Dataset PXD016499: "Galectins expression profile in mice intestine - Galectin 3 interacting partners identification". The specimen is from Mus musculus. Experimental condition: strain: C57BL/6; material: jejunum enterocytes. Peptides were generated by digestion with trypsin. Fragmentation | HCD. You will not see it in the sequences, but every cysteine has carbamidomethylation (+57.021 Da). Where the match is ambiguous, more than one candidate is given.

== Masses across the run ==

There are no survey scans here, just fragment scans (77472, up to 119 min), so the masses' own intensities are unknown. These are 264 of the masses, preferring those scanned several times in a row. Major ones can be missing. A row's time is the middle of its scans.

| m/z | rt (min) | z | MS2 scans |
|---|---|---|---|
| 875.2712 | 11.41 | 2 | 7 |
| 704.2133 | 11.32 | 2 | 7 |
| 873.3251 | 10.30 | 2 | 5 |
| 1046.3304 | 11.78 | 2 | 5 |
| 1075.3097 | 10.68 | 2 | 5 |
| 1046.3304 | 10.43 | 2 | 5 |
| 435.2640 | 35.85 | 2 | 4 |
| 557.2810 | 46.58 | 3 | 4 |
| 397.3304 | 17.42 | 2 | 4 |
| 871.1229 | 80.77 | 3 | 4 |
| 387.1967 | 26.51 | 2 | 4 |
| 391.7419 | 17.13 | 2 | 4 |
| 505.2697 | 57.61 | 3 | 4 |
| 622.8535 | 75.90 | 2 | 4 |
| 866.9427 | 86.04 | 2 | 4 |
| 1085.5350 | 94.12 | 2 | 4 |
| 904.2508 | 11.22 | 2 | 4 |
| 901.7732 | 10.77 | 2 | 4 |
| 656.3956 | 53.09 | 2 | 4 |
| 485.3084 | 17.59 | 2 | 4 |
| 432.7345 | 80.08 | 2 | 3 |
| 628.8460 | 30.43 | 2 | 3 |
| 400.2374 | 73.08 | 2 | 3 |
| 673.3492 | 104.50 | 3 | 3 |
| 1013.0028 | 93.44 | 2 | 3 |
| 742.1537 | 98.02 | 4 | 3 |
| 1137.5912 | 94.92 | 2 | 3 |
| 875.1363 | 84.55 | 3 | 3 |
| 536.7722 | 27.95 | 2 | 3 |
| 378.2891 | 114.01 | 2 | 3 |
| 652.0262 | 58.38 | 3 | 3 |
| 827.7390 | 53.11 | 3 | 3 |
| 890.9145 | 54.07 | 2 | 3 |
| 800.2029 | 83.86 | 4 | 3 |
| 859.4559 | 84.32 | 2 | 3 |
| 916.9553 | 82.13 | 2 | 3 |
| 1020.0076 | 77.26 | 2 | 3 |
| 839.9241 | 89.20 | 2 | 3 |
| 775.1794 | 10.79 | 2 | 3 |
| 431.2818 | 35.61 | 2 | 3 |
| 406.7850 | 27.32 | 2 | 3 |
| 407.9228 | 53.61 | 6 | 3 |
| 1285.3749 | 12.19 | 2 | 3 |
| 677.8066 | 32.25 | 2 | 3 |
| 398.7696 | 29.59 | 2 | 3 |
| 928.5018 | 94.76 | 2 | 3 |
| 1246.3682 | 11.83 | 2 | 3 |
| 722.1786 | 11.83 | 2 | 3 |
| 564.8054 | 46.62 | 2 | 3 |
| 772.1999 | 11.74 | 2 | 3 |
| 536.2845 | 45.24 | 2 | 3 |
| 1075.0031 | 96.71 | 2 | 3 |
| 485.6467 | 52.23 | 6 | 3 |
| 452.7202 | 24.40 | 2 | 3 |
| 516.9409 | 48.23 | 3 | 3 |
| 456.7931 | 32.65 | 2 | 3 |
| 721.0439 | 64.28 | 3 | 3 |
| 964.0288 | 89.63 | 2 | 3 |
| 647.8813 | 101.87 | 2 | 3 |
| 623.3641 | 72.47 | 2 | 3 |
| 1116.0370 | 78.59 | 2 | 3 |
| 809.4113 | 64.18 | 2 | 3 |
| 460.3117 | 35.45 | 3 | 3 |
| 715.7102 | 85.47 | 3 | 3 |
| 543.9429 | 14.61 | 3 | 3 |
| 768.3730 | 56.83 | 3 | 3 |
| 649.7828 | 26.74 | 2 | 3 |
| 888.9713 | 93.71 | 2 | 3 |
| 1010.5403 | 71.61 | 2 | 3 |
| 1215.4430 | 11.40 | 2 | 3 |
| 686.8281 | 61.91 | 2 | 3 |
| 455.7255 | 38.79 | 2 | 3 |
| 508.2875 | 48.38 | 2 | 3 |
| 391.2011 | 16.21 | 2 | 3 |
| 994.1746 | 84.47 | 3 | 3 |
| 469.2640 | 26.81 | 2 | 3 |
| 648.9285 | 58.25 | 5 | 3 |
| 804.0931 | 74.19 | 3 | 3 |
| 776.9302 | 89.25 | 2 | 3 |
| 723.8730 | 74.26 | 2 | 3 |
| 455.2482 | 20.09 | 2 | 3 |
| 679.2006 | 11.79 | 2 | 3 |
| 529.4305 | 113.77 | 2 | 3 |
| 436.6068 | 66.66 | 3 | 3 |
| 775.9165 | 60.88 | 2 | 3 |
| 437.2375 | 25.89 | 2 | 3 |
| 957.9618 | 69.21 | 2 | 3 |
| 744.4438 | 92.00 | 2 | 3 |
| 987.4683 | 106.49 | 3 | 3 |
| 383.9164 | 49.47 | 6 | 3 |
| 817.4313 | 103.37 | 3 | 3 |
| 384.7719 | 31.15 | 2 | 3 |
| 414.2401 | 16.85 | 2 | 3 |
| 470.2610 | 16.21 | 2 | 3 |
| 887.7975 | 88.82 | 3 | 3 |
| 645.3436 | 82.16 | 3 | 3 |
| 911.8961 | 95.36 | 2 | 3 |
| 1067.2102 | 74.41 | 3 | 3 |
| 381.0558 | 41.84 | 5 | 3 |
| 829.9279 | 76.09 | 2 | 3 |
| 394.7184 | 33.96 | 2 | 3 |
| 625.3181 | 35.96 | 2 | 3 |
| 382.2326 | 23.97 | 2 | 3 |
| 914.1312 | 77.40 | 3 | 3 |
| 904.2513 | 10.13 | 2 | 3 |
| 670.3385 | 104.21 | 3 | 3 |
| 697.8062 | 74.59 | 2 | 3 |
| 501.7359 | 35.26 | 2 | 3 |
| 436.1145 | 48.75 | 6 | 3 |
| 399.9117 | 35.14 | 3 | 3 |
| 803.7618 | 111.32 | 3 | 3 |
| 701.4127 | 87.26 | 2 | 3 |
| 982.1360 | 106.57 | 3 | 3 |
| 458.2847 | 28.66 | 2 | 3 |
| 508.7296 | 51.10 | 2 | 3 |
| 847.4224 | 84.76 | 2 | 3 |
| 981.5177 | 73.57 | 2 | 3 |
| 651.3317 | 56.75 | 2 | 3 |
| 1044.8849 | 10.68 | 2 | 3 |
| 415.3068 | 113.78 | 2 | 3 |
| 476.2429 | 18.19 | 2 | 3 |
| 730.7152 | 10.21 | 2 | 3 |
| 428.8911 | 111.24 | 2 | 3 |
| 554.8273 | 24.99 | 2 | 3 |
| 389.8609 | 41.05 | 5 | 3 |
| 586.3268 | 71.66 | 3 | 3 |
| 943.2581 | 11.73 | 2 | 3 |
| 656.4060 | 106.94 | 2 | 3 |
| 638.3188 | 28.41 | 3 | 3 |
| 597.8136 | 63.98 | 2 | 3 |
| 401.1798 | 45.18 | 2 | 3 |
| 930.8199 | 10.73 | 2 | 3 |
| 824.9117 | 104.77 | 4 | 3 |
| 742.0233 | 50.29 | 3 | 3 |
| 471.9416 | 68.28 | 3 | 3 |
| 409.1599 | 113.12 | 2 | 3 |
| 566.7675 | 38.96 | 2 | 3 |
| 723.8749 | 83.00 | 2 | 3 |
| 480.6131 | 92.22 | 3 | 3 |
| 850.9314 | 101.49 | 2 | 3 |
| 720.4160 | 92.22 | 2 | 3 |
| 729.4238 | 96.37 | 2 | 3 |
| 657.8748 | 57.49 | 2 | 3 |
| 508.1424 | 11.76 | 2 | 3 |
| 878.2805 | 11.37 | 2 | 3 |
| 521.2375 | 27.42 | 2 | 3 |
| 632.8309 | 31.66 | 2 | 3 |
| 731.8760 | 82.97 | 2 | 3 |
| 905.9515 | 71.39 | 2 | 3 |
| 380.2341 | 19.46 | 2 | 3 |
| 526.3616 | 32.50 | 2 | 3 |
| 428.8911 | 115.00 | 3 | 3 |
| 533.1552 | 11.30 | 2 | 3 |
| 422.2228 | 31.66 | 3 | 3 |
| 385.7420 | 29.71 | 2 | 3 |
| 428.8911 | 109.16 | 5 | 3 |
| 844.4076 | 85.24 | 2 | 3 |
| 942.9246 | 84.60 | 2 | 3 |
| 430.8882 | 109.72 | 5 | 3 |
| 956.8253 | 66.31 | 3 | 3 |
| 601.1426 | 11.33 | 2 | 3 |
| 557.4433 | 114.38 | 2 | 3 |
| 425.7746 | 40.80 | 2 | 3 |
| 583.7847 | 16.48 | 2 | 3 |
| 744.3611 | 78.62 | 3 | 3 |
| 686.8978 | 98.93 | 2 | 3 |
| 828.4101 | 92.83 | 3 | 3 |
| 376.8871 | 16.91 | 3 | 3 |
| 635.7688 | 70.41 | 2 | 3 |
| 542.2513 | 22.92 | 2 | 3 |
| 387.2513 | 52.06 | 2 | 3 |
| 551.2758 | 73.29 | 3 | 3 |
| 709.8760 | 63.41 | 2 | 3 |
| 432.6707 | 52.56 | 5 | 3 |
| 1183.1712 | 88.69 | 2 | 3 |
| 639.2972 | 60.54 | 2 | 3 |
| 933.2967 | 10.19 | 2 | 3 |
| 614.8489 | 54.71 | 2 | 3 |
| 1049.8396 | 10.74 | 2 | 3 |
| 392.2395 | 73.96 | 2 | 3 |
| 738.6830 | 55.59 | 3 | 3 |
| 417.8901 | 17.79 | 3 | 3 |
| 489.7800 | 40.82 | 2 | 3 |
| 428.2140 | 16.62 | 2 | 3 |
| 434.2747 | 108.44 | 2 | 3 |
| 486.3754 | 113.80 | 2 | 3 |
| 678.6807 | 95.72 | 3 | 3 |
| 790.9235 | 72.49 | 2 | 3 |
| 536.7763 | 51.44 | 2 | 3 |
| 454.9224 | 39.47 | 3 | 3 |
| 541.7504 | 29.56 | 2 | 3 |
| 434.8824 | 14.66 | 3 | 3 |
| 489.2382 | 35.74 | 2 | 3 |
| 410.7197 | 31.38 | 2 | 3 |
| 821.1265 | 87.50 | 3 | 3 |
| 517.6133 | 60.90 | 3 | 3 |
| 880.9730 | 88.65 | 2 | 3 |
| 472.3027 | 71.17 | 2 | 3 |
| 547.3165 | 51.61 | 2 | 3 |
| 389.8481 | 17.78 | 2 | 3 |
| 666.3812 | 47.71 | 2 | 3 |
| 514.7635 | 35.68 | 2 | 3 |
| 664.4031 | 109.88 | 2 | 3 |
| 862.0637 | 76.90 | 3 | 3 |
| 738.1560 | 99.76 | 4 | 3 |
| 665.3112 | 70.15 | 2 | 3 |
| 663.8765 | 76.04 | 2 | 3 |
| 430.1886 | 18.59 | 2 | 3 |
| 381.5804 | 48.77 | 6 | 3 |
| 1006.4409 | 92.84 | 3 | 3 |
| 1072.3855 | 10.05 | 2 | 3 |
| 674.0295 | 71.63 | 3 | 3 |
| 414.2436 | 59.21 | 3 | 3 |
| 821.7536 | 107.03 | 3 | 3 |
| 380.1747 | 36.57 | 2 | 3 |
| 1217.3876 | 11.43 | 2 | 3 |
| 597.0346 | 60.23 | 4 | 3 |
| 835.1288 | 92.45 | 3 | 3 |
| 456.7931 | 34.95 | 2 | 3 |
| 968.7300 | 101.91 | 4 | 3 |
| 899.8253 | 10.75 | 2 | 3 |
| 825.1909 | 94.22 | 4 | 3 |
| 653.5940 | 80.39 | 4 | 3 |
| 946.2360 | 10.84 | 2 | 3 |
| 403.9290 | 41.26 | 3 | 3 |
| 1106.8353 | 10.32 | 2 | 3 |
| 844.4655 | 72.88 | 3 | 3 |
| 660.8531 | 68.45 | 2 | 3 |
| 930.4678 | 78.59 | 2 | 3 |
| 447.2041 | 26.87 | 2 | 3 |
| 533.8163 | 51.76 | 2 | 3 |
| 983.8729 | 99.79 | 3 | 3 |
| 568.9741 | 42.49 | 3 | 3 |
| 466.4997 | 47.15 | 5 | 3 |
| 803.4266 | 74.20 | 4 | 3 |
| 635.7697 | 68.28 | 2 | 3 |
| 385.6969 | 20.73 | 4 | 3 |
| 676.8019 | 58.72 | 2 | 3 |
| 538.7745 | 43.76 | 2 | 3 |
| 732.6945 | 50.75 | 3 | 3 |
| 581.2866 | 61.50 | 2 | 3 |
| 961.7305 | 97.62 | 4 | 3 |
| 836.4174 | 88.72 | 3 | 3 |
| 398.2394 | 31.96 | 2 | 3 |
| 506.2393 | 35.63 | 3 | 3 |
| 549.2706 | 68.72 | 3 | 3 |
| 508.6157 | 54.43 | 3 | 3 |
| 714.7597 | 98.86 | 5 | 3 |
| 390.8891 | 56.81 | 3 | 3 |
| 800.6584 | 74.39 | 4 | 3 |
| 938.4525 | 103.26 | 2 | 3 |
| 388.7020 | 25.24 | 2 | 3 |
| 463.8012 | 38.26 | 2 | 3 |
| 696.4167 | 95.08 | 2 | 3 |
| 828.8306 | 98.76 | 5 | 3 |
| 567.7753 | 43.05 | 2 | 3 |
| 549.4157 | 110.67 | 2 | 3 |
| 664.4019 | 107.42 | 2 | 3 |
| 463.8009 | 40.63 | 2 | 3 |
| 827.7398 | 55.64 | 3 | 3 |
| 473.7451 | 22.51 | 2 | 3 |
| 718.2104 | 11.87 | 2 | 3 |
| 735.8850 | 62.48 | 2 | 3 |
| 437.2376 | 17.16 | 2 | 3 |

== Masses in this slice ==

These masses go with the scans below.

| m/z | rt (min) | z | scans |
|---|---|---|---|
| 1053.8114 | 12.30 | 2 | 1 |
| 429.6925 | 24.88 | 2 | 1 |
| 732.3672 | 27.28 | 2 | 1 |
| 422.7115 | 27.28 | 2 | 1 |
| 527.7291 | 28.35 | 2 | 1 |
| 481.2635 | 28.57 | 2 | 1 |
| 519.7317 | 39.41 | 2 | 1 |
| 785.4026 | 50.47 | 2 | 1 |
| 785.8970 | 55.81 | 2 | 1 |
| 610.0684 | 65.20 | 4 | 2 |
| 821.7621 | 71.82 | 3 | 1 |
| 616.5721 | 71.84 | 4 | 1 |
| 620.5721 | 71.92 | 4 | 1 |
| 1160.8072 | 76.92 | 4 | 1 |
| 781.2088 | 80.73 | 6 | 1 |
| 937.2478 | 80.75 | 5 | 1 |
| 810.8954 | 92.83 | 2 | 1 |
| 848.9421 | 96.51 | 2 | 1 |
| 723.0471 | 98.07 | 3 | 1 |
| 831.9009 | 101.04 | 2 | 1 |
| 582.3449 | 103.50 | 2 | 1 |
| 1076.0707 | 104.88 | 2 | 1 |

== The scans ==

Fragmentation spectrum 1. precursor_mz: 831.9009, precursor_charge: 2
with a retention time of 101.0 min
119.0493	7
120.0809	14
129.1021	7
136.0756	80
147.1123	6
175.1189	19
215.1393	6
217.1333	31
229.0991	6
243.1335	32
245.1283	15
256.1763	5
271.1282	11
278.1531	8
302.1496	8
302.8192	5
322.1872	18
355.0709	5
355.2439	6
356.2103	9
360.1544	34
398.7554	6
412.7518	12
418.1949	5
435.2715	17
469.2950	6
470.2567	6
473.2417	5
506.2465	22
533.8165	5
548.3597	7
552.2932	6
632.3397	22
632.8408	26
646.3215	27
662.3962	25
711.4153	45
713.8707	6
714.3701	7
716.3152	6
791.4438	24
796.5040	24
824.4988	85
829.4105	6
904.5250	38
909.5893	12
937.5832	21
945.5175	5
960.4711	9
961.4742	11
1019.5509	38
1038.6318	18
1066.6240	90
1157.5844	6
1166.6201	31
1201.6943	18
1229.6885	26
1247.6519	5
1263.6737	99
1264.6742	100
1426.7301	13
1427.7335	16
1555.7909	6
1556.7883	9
Assignments: none
Interpretation: no peptide assigned

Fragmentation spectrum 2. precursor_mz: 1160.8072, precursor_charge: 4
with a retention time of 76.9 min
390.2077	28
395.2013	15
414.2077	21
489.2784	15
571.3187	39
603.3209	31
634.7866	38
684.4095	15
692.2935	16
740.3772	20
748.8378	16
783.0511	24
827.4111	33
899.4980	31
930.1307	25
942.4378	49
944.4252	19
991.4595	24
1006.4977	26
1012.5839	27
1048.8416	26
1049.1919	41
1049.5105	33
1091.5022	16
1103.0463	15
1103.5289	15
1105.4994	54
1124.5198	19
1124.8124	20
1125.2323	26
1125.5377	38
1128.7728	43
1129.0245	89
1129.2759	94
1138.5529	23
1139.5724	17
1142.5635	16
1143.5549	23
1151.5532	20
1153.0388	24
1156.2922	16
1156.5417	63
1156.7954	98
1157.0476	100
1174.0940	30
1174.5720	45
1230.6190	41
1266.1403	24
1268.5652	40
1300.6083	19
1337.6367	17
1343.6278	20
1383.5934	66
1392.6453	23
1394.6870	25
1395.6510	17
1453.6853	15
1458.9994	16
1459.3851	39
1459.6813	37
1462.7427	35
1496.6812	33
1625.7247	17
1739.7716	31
Assignments: y3 (390.21), y4 (489.28), y5 (603.32), y6 (740.38), y7 (827.41), y7++ (414.21), y8 (942.44), y9 (1105.50), y10 (1268.57), y10++ (634.79), y11 (1383.59), y11++ (692.29), y12 (1496.68), y12++ (748.84), y13 (1625.72), y14 (1739.77), y16++ (991.46), y38+++ (1459.00), b3 (395.20), b8 (944.43), b19++ (1103.05), b20++ (1138.55), b21++ (1174.09), b21+++ (783.05), b22++ (1230.62), b23++ (1266.14), b25++ (1394.69), b25+++ (930.13), b28+++ (1048.84), parent-H2O++++ (1156.29), parent-NH3++++ (1156.54), parent-NH3++++ isotope (1156.80), parent-NH3++++ 2nd isotope (1157.05)
Interpretation: KHEAFESDLAAHQDRVEQIAAIAQELNELDYYDSHNVNTR
Probability: 99%

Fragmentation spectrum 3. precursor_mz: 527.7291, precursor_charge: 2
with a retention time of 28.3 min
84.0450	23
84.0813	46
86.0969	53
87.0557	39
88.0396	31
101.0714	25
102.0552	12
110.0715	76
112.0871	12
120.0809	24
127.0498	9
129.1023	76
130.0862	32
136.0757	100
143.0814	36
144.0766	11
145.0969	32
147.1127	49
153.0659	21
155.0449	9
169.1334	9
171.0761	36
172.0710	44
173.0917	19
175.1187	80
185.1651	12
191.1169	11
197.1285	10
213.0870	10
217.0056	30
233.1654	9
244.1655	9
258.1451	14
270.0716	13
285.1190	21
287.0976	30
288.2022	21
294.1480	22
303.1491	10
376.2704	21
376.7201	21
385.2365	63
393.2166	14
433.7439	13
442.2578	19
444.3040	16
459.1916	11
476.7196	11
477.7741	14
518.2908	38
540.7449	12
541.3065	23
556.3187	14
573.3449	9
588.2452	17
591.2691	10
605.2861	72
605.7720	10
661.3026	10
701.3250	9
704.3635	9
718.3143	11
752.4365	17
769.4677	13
Assignments: y1 (147.11), y2 (294.15), y3 (393.22), y5 (605.29), y5++ (303.15), b2 (172.07), b3 (287.10), y1-H2O (129.10), y1-NH3 (130.09), y6-CH4SO (704.36), b2-NH3 (155.04), b3-NH3 (270.07), a1 (87.06), a2 (144.08), PDVM[+15.9949] internal (459.19), K-NH3 immonium (84.08), D immonium (88.04), Y immonium (136.08)
Interpretation: NGDYPDVM[+15.9949]K
Probability: 99%

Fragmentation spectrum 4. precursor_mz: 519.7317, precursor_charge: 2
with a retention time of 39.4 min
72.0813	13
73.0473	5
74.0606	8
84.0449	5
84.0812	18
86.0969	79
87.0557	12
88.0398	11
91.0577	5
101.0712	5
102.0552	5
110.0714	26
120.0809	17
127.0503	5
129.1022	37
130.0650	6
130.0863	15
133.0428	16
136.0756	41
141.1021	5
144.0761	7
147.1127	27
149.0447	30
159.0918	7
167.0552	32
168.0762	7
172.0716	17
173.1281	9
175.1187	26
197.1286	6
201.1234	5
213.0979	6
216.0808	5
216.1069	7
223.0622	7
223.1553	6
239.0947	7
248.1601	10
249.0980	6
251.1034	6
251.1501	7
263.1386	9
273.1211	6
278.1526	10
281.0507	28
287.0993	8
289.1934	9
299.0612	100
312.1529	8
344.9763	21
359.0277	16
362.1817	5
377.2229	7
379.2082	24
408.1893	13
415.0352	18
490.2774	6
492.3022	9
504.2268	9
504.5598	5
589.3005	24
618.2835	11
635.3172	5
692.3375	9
Compared with scan 3, the neutral mass is about 15.99 Da lighter. Shared peaks include that scan's b2, b3 and y1. Shifted by that mass: scan 3's y2 to 278.15, y3 to 377.22, y5 to 589.30.
Assignments: y1 (147.11), y2 (278.15), y3 (377.22), y5 (589.30), b2 (172.07), b3 (287.10), y1-H2O (129.10), y1-NH3 (130.09), a1 (87.06), a2 (144.08), V immonium (72.08), K-NH3 immonium (84.08), D immonium (88.04), Y immonium (136.08)
Interpretation: NGDYPDVMK
Probability: 99%
Likely also present: IQHILCTGNLCTK, 3+, precursor 519.93. Ions: y2 (248.16), b3 (379.21), y3 (408.19), y5 (635.32), y6 (692.34)

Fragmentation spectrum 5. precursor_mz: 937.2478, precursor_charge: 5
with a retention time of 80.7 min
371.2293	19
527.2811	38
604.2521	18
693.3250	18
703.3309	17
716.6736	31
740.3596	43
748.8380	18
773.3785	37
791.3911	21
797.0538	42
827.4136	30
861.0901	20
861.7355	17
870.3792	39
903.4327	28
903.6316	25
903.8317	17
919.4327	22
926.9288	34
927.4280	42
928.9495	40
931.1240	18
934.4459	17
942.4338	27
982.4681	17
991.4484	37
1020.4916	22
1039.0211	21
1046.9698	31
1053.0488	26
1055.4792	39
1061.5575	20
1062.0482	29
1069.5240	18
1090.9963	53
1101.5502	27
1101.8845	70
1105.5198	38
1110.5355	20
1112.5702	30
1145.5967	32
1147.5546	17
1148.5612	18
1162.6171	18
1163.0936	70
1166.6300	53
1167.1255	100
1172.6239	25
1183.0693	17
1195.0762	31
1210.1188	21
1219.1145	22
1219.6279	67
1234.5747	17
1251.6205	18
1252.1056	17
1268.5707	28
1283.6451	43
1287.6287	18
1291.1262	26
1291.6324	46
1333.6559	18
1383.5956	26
Assignments: none
Interpretation: unknown

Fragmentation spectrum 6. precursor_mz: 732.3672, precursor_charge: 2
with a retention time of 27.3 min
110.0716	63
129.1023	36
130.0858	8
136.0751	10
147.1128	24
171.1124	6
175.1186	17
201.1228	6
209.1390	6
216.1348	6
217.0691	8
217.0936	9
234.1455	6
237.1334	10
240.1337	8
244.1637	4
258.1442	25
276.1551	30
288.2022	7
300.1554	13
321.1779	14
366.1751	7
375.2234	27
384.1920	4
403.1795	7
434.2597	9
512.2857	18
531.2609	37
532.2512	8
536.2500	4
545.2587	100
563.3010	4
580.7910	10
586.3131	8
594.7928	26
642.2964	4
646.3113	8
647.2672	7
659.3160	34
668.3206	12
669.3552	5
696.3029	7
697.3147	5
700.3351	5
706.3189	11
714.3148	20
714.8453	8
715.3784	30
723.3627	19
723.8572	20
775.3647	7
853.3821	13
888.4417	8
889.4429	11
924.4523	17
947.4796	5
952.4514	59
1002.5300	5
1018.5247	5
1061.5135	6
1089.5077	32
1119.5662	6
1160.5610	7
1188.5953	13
Assignments: y1 (147.11), y2 (276.16), y3 (375.22), y4 (512.29), y9++ (586.31), b5 (706.32), b6 (853.38), b7 (952.45), b8 (1089.51), b8++ (545.26), b9++ (594.79), b10++ (659.32), y1-H2O (129.10), y1-NH3 (130.09), y2-H2O (258.14), b8-H2O++ (536.25), a7 (924.45), a8 (1061.51), parent-H2O++ (723.36), parent-NH3++ (723.86), VH-CO internal (209.14), VH internal (237.13), HVE internal (366.18), H immonium (110.07), Y immonium (136.08)
Interpretation: YERQEFVHVEK
Probability: 99%

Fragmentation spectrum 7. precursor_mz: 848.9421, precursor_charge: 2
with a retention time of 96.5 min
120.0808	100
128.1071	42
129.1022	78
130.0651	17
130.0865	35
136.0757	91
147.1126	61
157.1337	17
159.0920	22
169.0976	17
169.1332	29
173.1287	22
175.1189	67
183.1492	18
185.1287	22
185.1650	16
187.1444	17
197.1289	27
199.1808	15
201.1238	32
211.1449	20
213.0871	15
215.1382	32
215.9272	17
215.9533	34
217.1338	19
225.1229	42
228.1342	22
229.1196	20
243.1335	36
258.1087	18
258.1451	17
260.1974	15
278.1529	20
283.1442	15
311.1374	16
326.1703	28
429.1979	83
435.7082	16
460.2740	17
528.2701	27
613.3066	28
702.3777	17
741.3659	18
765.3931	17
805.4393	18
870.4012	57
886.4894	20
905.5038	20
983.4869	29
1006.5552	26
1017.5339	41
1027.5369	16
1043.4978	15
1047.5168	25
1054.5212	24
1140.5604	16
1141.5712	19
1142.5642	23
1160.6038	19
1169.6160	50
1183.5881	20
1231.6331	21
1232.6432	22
Assignments: y1 (147.11), y4 (460.27), y8 (905.50), y9 (1006.56), y10 (1169.62), b2 (243.13), b4 (429.20), b5 (528.27), y1-H2O (129.10), y1-NH3 (130.09), y2-NH3 (201.12), b2-H2O (225.12), a1 (128.11), a2 (215.14), F immonium (120.08), Y immonium (136.08)
Interpretation: [+42.0106]-LSADVYTFNALIEAK
Probability: 90%

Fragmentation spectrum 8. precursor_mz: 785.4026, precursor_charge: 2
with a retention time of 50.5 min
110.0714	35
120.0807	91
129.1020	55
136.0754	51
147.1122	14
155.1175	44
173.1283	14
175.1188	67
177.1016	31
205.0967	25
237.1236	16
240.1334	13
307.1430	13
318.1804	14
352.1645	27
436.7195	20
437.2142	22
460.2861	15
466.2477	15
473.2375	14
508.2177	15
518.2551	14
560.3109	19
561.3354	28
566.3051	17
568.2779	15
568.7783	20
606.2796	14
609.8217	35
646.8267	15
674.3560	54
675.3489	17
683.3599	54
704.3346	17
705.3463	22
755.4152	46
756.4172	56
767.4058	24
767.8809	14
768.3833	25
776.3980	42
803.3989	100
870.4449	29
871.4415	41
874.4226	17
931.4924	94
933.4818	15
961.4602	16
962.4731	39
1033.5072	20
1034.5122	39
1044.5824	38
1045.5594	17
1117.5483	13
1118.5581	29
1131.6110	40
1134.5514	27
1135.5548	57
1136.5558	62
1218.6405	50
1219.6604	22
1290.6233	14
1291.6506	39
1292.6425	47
Assignments: y1 (175.12), y5 (560.31), y6 (674.36), y7 (803.40), y8 (931.49), y8++ (466.25), y9 (1044.58), y10 (1131.61), y10++ (566.31), y11 (1218.64), y11++ (609.82), y12++ (683.36), b2 (205.10), b3 (352.16), b7 (767.41), b5-H2O (508.22), b11-H2O++ (568.78), a2 (177.10), parent-H2O++ (776.40), F immonium (120.08)
Interpretation: GFFSSLKENGSQLR
Probability: 99%

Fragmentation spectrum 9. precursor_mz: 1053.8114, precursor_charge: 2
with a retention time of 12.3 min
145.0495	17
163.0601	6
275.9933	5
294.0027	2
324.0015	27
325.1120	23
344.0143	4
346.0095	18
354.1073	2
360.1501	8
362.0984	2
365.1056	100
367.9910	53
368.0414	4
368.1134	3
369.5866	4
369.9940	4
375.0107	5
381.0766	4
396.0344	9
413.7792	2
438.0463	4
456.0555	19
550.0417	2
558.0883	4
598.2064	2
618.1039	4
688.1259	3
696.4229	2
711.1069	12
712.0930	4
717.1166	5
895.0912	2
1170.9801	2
Assignments: none
Interpretation: no peptide assigned

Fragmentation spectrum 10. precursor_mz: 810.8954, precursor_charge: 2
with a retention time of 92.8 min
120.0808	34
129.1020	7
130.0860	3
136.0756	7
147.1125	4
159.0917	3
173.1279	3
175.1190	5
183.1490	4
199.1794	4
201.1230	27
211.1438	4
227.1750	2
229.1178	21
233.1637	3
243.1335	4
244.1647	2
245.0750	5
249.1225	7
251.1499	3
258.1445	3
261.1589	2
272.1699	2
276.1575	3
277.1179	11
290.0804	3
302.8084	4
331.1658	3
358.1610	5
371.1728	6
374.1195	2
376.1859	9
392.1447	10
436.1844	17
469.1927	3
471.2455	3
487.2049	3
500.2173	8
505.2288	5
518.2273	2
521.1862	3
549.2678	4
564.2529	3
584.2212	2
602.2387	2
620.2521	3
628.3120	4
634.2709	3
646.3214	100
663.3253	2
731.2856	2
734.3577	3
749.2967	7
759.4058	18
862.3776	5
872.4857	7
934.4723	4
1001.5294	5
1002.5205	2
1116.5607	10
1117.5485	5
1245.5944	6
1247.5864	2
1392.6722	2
Assignments: y1 (147.11), y2 (276.16), y3 (436.18), y4 (549.27), y5 (646.32), y6 (759.41), y7 (872.49), y8 (1001.53), y9 (1116.56), y10 (1245.59), y11 (1392.67), b2 (229.12), b3 (376.19), b4 (505.23), b5 (620.25), b6 (749.30), b7 (862.38), y1-H2O (129.10), y1-NH3 (130.09), y2-H2O (258.14), y5-H2O (628.31), b5-H2O (602.24), b6-H2O (731.29), a2 (201.12), IP-CO internal (183.15), LI-CO internal (199.18), IP internal (211.14), LI internal (227.18), LF-CO internal (233.16), EL internal (243.13), ED internal (245.08), FE-CO internal (249.12), LF internal (261.16), FE internal (277.12), CE internal (290.08), DEL internal (358.16), PLC internal (371.17), EDE internal (374.12), FED internal (392.14), DELI internal (471.25), EDEL internal (487.20), PLCE internal (500.22), FEDE internal (521.19), F immonium (120.08)
Interpretation: DLFEDELIPLCEK
Probability: 99%

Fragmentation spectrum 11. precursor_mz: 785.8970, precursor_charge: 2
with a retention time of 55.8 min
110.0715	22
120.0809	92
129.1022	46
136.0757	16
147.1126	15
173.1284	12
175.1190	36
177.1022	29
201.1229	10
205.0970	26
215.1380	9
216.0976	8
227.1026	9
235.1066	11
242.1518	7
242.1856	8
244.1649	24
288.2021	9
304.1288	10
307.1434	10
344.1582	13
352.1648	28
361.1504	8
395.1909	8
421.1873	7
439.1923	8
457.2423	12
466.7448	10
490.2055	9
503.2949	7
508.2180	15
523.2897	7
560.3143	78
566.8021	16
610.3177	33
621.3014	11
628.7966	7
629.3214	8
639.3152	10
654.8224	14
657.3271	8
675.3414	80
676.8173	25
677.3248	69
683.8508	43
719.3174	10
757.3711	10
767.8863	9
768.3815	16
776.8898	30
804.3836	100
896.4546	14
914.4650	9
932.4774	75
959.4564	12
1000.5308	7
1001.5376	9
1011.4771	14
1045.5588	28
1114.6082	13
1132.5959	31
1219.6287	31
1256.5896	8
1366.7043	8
Compared with scan 8, this peptide measures about 0.99 Da heavier. Shared peaks include scan 8's b2, b3, y1 and y5. Moved by the same mass, divided by the ion's charge: that scan's y6 to 675.34, y7 to 804.38, y8 to 932.48, y8++ to 466.74, y9 to 1045.56.
Assignments: y1 (175.12), y2 (288.20), y4 (503.29), y5 (560.31), y6 (675.34), y7 (804.38), y8 (932.48), y8++ (466.74), y9 (1045.56), y9++ (523.29), y10 (1132.60), y10++ (566.80), y11 (1219.63), y11++ (610.32), y12 (1366.70), y12++ (683.85), b2 (205.10), b3 (352.16), b4 (439.19), b6 (639.32), b8 (896.45), b9 (1011.48), y6-H2O (657.33), y8-H2O (914.47), b4-H2O (421.19), b5-H2O (508.22), b6-H2O (621.30), a2 (177.10), parent-H2O++ (776.89), SL-CO internal (173.13), SL internal (201.12), SQ internal (216.10), FS internal (235.11), QL internal (242.15), LK internal (242.19), F immonium (120.08)
Interpretation: GFFSSLKEN[+0.9840]GSQLR
Probability: 99%

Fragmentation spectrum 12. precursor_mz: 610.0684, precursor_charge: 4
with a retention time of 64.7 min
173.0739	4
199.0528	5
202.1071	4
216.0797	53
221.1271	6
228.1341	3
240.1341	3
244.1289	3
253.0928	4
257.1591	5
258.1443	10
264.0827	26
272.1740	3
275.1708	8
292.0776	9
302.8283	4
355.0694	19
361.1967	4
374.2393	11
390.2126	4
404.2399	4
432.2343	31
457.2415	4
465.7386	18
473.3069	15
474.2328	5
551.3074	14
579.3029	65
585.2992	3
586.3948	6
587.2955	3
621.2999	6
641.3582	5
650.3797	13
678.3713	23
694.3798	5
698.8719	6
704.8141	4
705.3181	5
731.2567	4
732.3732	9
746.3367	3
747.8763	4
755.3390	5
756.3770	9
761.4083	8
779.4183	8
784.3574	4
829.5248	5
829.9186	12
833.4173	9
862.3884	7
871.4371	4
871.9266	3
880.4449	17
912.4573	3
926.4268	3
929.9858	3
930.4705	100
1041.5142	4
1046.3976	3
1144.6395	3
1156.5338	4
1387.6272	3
Assignments: y2 (275.17), y3 (374.24), y4 (473.31), y5 (586.39), y11++ (641.36), y12++ (698.87), y13++ (756.38), y14++ (829.92), y15++ (880.44), y15+++ (587.30), y16++ (929.99), b3 (361.20), b4 (432.23), b5 (579.30), b6 (678.37), b7 (779.42), b7++ (390.21), b9 (1041.51), b10 (1156.53), b12++ (704.81), b13++ (755.34), b15++ (862.39), b16++ (926.43), y2-H2O (257.16), y2-NH3 (258.14), y13-NH3++ (747.88), y15-H2O++ (871.44), y15-NH3++ (871.93), b7-H2O (761.41), b13-H2O++ (746.34), a4 (404.24), a5 (551.31), a6 (650.38), VQ internal (228.13), DK internal (244.13), DH internal (253.09), b12++ isotope (705.32)
Interpretation: RGFAFVTFDDHDTVDKIVVQK
Probability: 99%

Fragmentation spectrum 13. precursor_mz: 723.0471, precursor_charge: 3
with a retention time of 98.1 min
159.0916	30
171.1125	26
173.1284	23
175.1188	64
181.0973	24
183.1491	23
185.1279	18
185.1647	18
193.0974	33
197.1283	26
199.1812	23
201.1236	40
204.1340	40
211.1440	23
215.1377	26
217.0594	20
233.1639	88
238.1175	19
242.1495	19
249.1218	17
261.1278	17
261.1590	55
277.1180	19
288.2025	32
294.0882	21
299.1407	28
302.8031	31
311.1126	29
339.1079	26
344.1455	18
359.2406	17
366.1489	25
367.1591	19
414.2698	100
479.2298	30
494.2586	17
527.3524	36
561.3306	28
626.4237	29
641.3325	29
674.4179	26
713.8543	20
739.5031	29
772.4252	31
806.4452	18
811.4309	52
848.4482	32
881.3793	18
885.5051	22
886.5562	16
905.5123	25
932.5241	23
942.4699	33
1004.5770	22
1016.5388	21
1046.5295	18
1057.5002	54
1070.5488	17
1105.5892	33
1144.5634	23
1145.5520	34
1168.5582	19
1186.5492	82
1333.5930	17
Assignments: y2 (204.13), y4 (414.27), y5 (527.35), y6 (626.42), y7 (739.50), b3 (366.15), b4 (479.23), b7 (881.38)
Interpretation: FM[+15.9949]ALICEASGGGAFLVLPLGK
Probability: 90%
Likely also present: LFEDMGLFEAFK, 2+, precursor 723.85. Ions: b2 (261.16), y4 (494.26), y7 (811.43), y8 (942.47), y9 (1057.50)

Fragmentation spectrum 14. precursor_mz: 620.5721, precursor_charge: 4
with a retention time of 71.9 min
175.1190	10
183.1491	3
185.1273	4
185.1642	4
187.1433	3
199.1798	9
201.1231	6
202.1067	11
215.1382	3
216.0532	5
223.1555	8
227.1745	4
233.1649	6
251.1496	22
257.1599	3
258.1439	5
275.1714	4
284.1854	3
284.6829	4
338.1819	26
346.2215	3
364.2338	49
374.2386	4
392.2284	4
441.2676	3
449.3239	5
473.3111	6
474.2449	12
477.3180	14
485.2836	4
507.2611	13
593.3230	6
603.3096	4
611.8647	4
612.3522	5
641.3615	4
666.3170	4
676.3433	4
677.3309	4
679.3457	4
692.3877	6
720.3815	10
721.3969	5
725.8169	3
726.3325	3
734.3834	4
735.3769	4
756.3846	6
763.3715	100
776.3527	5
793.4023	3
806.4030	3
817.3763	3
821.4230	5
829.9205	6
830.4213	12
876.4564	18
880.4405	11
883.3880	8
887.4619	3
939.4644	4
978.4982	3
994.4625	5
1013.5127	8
Relative to scan 12, this peptide measures about 42.01 Da heavier. Recurring here: that scan's y2, y3, y4, y11++, y13++, y14++ and y15++. Shifted by that mass, divided by the ion's charge: that scan's b4 to 474.24, b6 to 720.38, b7 to 821.42, b12++ to 725.82, b13++ to 776.35.
Assignments: y2 (275.17), y3 (374.24), y4 (473.31), y11++ (641.36), y13++ (756.38), y14++ (829.92), y15++ (880.44), b3++ (202.11), b4 (474.24), b6 (720.38), b7 (821.42), b12++ (725.82), b13++ (776.35), b15++ (883.39), y2-H2O (257.16), y2-NH3 (258.14), b5-H2O (603.31), b14-NH3++ (817.38), a6 (692.39), y14++ isotope (830.42)
Interpretation: [+42.0106]-RGFAFVTFDDHDTVDKIVVQK
Probability: 70%

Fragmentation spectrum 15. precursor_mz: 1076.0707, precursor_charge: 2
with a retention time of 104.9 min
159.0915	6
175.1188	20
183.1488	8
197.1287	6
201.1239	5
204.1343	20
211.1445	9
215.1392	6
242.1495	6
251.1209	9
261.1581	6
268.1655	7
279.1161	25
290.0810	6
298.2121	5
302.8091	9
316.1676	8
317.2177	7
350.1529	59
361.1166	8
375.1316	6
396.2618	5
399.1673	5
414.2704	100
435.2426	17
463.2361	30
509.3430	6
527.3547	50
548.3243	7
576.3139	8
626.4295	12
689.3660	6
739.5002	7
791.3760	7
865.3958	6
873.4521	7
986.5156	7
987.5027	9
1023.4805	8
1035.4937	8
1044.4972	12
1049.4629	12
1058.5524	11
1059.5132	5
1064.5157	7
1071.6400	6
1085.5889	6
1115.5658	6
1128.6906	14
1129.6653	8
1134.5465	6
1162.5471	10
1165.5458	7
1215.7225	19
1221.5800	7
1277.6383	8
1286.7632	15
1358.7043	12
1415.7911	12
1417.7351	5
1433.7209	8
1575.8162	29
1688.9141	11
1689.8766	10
Compared with scan 13, the neutral mass is about 15.99 Da lighter. Recurring here: scan 13's y2, y4, y5, y6 and y7. Shifted by that mass: that scan's b3 to 350.15, b4 to 463.24, b7 to 865.40.
Assignments: y2 (204.13), y3 (317.22), y4 (414.27), y5 (527.35), y6 (626.43), y7 (739.50), y11 (1071.64), y12 (1128.69), y13 (1215.72), y14 (1286.76), y15 (1415.79), y16 (1575.82), y17 (1688.91), b2 (279.12), b3 (350.15), b4 (463.24), b5 (576.31), b7 (865.40), y4-H2O (396.26), a2 (251.12), a4 (435.24), a5 (548.32), LP-CO internal (183.15), LP internal (211.14), FL internal (261.16), PLG internal (268.17), CE internal (290.08), ALI internal (298.21), MAL internal (316.17), CEA internal (361.12)
Interpretation: FMALICEASGGGAFLVLPLGK
Probability: 99%

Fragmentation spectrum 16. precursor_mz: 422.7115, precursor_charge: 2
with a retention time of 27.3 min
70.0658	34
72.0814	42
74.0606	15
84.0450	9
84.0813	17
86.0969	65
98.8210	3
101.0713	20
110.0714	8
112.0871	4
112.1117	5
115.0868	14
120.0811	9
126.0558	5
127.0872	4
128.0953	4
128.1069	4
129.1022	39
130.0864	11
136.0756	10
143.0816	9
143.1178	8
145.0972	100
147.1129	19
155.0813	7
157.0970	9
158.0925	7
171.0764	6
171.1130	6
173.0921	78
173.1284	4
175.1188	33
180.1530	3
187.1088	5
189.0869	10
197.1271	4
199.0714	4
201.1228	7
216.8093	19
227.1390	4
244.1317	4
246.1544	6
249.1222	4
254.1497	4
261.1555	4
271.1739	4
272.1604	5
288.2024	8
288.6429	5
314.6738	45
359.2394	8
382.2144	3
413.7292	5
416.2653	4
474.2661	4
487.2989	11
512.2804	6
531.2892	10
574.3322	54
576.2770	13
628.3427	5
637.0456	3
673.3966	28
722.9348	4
Assignments: y1 (175.12), y2 (246.15), y3 (359.24), y4 (474.27), y5 (531.29), y6 (628.34), y6++ (314.67), y1-NH3 (158.09), b2-H2O (199.07), a2 (189.09), P immonium (70.07), E-H2O immonium (84.05), L/I immonium (86.10), R-NH3 immonium (112.09)
Interpretation: ESPGDLAR
Probability: 99%

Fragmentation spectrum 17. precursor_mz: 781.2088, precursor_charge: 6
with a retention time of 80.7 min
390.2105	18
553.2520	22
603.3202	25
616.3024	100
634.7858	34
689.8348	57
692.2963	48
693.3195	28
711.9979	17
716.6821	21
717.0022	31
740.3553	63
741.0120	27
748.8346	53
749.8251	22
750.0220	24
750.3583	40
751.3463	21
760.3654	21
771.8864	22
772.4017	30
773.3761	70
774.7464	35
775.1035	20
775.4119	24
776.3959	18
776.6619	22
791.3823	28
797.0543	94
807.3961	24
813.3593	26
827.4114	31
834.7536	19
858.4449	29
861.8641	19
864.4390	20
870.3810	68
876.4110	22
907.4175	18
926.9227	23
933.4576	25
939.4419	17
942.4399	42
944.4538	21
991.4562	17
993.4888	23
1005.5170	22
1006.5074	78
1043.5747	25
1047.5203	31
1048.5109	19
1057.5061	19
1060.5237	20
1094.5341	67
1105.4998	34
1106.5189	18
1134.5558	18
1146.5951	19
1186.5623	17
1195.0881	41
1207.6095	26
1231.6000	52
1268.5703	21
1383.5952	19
Assignments: none
Interpretation: no confident match

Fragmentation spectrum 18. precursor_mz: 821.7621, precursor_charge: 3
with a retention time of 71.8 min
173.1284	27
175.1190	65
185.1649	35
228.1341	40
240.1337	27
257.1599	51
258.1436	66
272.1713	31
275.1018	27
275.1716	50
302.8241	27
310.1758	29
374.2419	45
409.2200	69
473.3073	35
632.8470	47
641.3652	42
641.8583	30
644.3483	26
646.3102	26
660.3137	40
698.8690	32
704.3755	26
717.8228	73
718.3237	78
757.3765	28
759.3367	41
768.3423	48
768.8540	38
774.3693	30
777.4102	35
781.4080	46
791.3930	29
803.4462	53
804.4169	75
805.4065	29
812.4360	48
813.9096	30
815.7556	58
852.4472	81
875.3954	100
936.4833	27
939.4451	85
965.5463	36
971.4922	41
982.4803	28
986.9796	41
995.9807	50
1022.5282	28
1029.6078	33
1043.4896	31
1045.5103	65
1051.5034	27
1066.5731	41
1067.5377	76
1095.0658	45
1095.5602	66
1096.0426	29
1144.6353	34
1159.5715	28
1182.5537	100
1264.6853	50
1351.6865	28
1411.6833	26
Assignments: none
Interpretation: no peptide assigned

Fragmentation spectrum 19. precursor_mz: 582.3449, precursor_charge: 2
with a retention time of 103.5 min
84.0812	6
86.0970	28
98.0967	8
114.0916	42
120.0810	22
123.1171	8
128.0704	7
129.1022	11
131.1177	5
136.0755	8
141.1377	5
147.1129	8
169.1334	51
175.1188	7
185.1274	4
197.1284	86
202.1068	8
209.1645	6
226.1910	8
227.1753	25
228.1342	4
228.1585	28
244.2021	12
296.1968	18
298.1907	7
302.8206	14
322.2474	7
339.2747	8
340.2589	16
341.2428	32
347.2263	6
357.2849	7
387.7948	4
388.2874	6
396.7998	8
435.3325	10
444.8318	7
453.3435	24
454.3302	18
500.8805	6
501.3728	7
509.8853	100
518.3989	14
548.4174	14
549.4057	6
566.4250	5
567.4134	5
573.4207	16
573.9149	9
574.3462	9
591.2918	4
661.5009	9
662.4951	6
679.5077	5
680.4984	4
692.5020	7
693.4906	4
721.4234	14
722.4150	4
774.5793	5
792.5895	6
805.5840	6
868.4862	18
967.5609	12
Assignments: y1 (147.11), y3 (347.23), y7 (721.42), y8 (868.49), y9 (967.56), b2 (197.13), b3 (296.20), y1-H2O (129.10), a1 (98.10), a2 (169.13), GGL internal (228.13), K-NH3 immonium (84.08), L/I immonium (86.10), F immonium (120.08)
Interpretation: [+26.0157]-VAVFFGGLSIK
Probability: 80%

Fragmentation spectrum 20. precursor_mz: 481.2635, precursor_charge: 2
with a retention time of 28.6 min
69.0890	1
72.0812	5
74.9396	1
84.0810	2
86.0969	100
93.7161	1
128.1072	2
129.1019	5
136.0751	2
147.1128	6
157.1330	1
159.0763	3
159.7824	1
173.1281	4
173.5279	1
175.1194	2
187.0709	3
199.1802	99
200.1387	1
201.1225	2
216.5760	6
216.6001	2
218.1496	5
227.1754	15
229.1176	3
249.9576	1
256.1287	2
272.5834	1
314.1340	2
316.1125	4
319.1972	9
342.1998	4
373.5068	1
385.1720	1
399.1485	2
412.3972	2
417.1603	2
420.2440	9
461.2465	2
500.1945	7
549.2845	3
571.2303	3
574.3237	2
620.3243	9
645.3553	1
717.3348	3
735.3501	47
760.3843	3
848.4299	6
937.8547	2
Assignments: y1 (147.11), y2 (218.15), y3 (319.20), y4 (420.24), y5 (549.28), y6 (620.32), y7 (735.35), y8 (848.43), b2 (227.18), b3 (342.20), y1-H2O (129.10), y2-H2O (200.14), y2-NH3 (201.12), y7-H2O (717.33), a2 (199.18), DA-CO internal (159.08), DA internal (187.07), ID internal (229.12), DAE internal (316.11), DAET internal (417.16), K-NH3 immonium (84.08), L/I immonium (86.10)
Interpretation: LIDAETTAK
Probability: 99%

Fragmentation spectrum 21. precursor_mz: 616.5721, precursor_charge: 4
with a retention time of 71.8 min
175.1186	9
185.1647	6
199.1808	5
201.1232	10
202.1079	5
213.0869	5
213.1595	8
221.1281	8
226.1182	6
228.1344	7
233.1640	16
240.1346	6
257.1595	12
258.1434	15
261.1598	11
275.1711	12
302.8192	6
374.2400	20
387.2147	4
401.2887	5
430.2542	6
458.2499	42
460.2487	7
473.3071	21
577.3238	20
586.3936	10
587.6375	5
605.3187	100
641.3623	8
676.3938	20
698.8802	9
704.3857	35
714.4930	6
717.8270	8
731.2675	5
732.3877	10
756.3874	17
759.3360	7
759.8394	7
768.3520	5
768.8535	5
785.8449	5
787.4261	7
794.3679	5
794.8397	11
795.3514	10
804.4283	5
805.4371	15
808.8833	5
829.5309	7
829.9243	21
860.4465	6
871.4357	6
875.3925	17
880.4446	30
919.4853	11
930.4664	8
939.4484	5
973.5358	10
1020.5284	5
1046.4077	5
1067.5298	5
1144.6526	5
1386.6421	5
Compared with scan 12, this peptide measures about 26.01 Da heavier. The peaks in common include scan 12's y3, y4, y5, y11++, y12++, y13++, y14++ and y15++. Moved by the same mass: that scan's b3 to 387.21, b4 to 458.25, b5 to 605.32, b6 to 704.39, b7 to 805.44.
Assignments: y2 (275.17), y3 (374.24), y4 (473.31), y5 (586.39), y6 (714.49), y10 (1144.65), y11++ (641.36), y12++ (698.88), y13++ (756.39), y14++ (829.92), y15++ (880.44), b3 (387.21), b4 (458.25), b5 (605.32), b6 (704.39), b7 (805.44), b9 (1067.53), b12++ (717.83), b13++ (768.35), b15++ (875.39), b16++ (939.45), y2-H2O (257.16), y2-NH3 (258.14), y15-H2O++ (871.44), b7-H2O (787.43), b13-H2O++ (759.34), b13-NH3++ (759.84), b14-H2O++ (808.88), a4 (430.25), a5 (577.32), a6 (676.39), IV-CO internal (185.16), VT internal (201.12), IV internal (213.16), VQ internal (228.13), b13++ isotope (768.85)
Interpretation: [+26.0157]-RGFAFVTFDDHDTVDKIVVQK
Probability: 65%

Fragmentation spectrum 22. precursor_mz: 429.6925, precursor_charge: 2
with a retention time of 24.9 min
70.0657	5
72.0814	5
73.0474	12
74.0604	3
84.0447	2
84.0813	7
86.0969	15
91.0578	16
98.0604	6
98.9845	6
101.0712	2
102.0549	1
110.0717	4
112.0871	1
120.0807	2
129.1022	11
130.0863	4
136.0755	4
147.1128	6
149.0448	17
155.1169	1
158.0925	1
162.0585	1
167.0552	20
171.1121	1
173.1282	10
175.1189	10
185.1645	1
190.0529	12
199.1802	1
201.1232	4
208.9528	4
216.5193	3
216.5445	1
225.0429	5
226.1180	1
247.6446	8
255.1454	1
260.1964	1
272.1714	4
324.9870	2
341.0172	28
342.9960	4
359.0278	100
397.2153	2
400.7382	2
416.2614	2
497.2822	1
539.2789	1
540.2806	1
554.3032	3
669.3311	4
Assignments: y1 (175.12), y2 (272.17), y4 (497.28), y5 (554.30), y6 (669.33), b1 (190.05), y1-NH3 (158.09), y2-NH3 (255.15), a1 (162.06), P immonium (70.07), Q-NH3 immonium (84.04), Q immonium (101.07), R-NH3 immonium (112.09)
Interpretation: [+42.0106]-M[+15.9949]DGPQPR
Probability: 90%

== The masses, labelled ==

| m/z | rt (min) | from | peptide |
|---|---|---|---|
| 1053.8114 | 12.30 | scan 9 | no label |
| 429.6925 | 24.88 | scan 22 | [+42.0106]-M[+15.9949]DGPQPR |
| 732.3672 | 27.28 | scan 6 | YERQEFVHVEK |
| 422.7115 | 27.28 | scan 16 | ESPGDLAR |
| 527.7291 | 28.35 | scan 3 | NGDYPDVM[+15.9949]K |
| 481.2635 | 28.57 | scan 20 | LIDAETTAK |
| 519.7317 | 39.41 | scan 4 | NGDYPDVMK |
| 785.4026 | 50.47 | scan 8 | GFFSSLKENGSQLR |
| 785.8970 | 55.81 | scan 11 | GFFSSLKEN[+0.9840]GSQLR |
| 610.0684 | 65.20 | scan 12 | RGFAFVTFDDHDTVDKIVVQK |
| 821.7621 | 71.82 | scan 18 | no label |
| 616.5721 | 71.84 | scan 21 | [+26.0157]-RGFAFVTFDDHDTVDKIVVQK (uncertain) |
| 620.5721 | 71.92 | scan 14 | [+42.0106]-RGFAFVTFDDHDTVDKIVVQK (uncertain) |
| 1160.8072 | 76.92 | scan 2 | KHEAFESDLAAHQDRVEQIAAIAQELNELDYYDSHNVNTR |
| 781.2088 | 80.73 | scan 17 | no label |
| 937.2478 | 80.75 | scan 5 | no label |
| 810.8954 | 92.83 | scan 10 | DLFEDELIPLCEK |
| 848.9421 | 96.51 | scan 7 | [+42.0106]-LSADVYTFNALIEAK |
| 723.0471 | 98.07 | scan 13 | FM[+15.9949]ALICEASGGGAFLVLPLGK |
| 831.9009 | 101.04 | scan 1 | no label |
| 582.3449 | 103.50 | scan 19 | [+26.0157]-VAVFFGGLSIK (uncertain) |
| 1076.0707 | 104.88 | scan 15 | FMALICEASGGGAFLVLPLGK |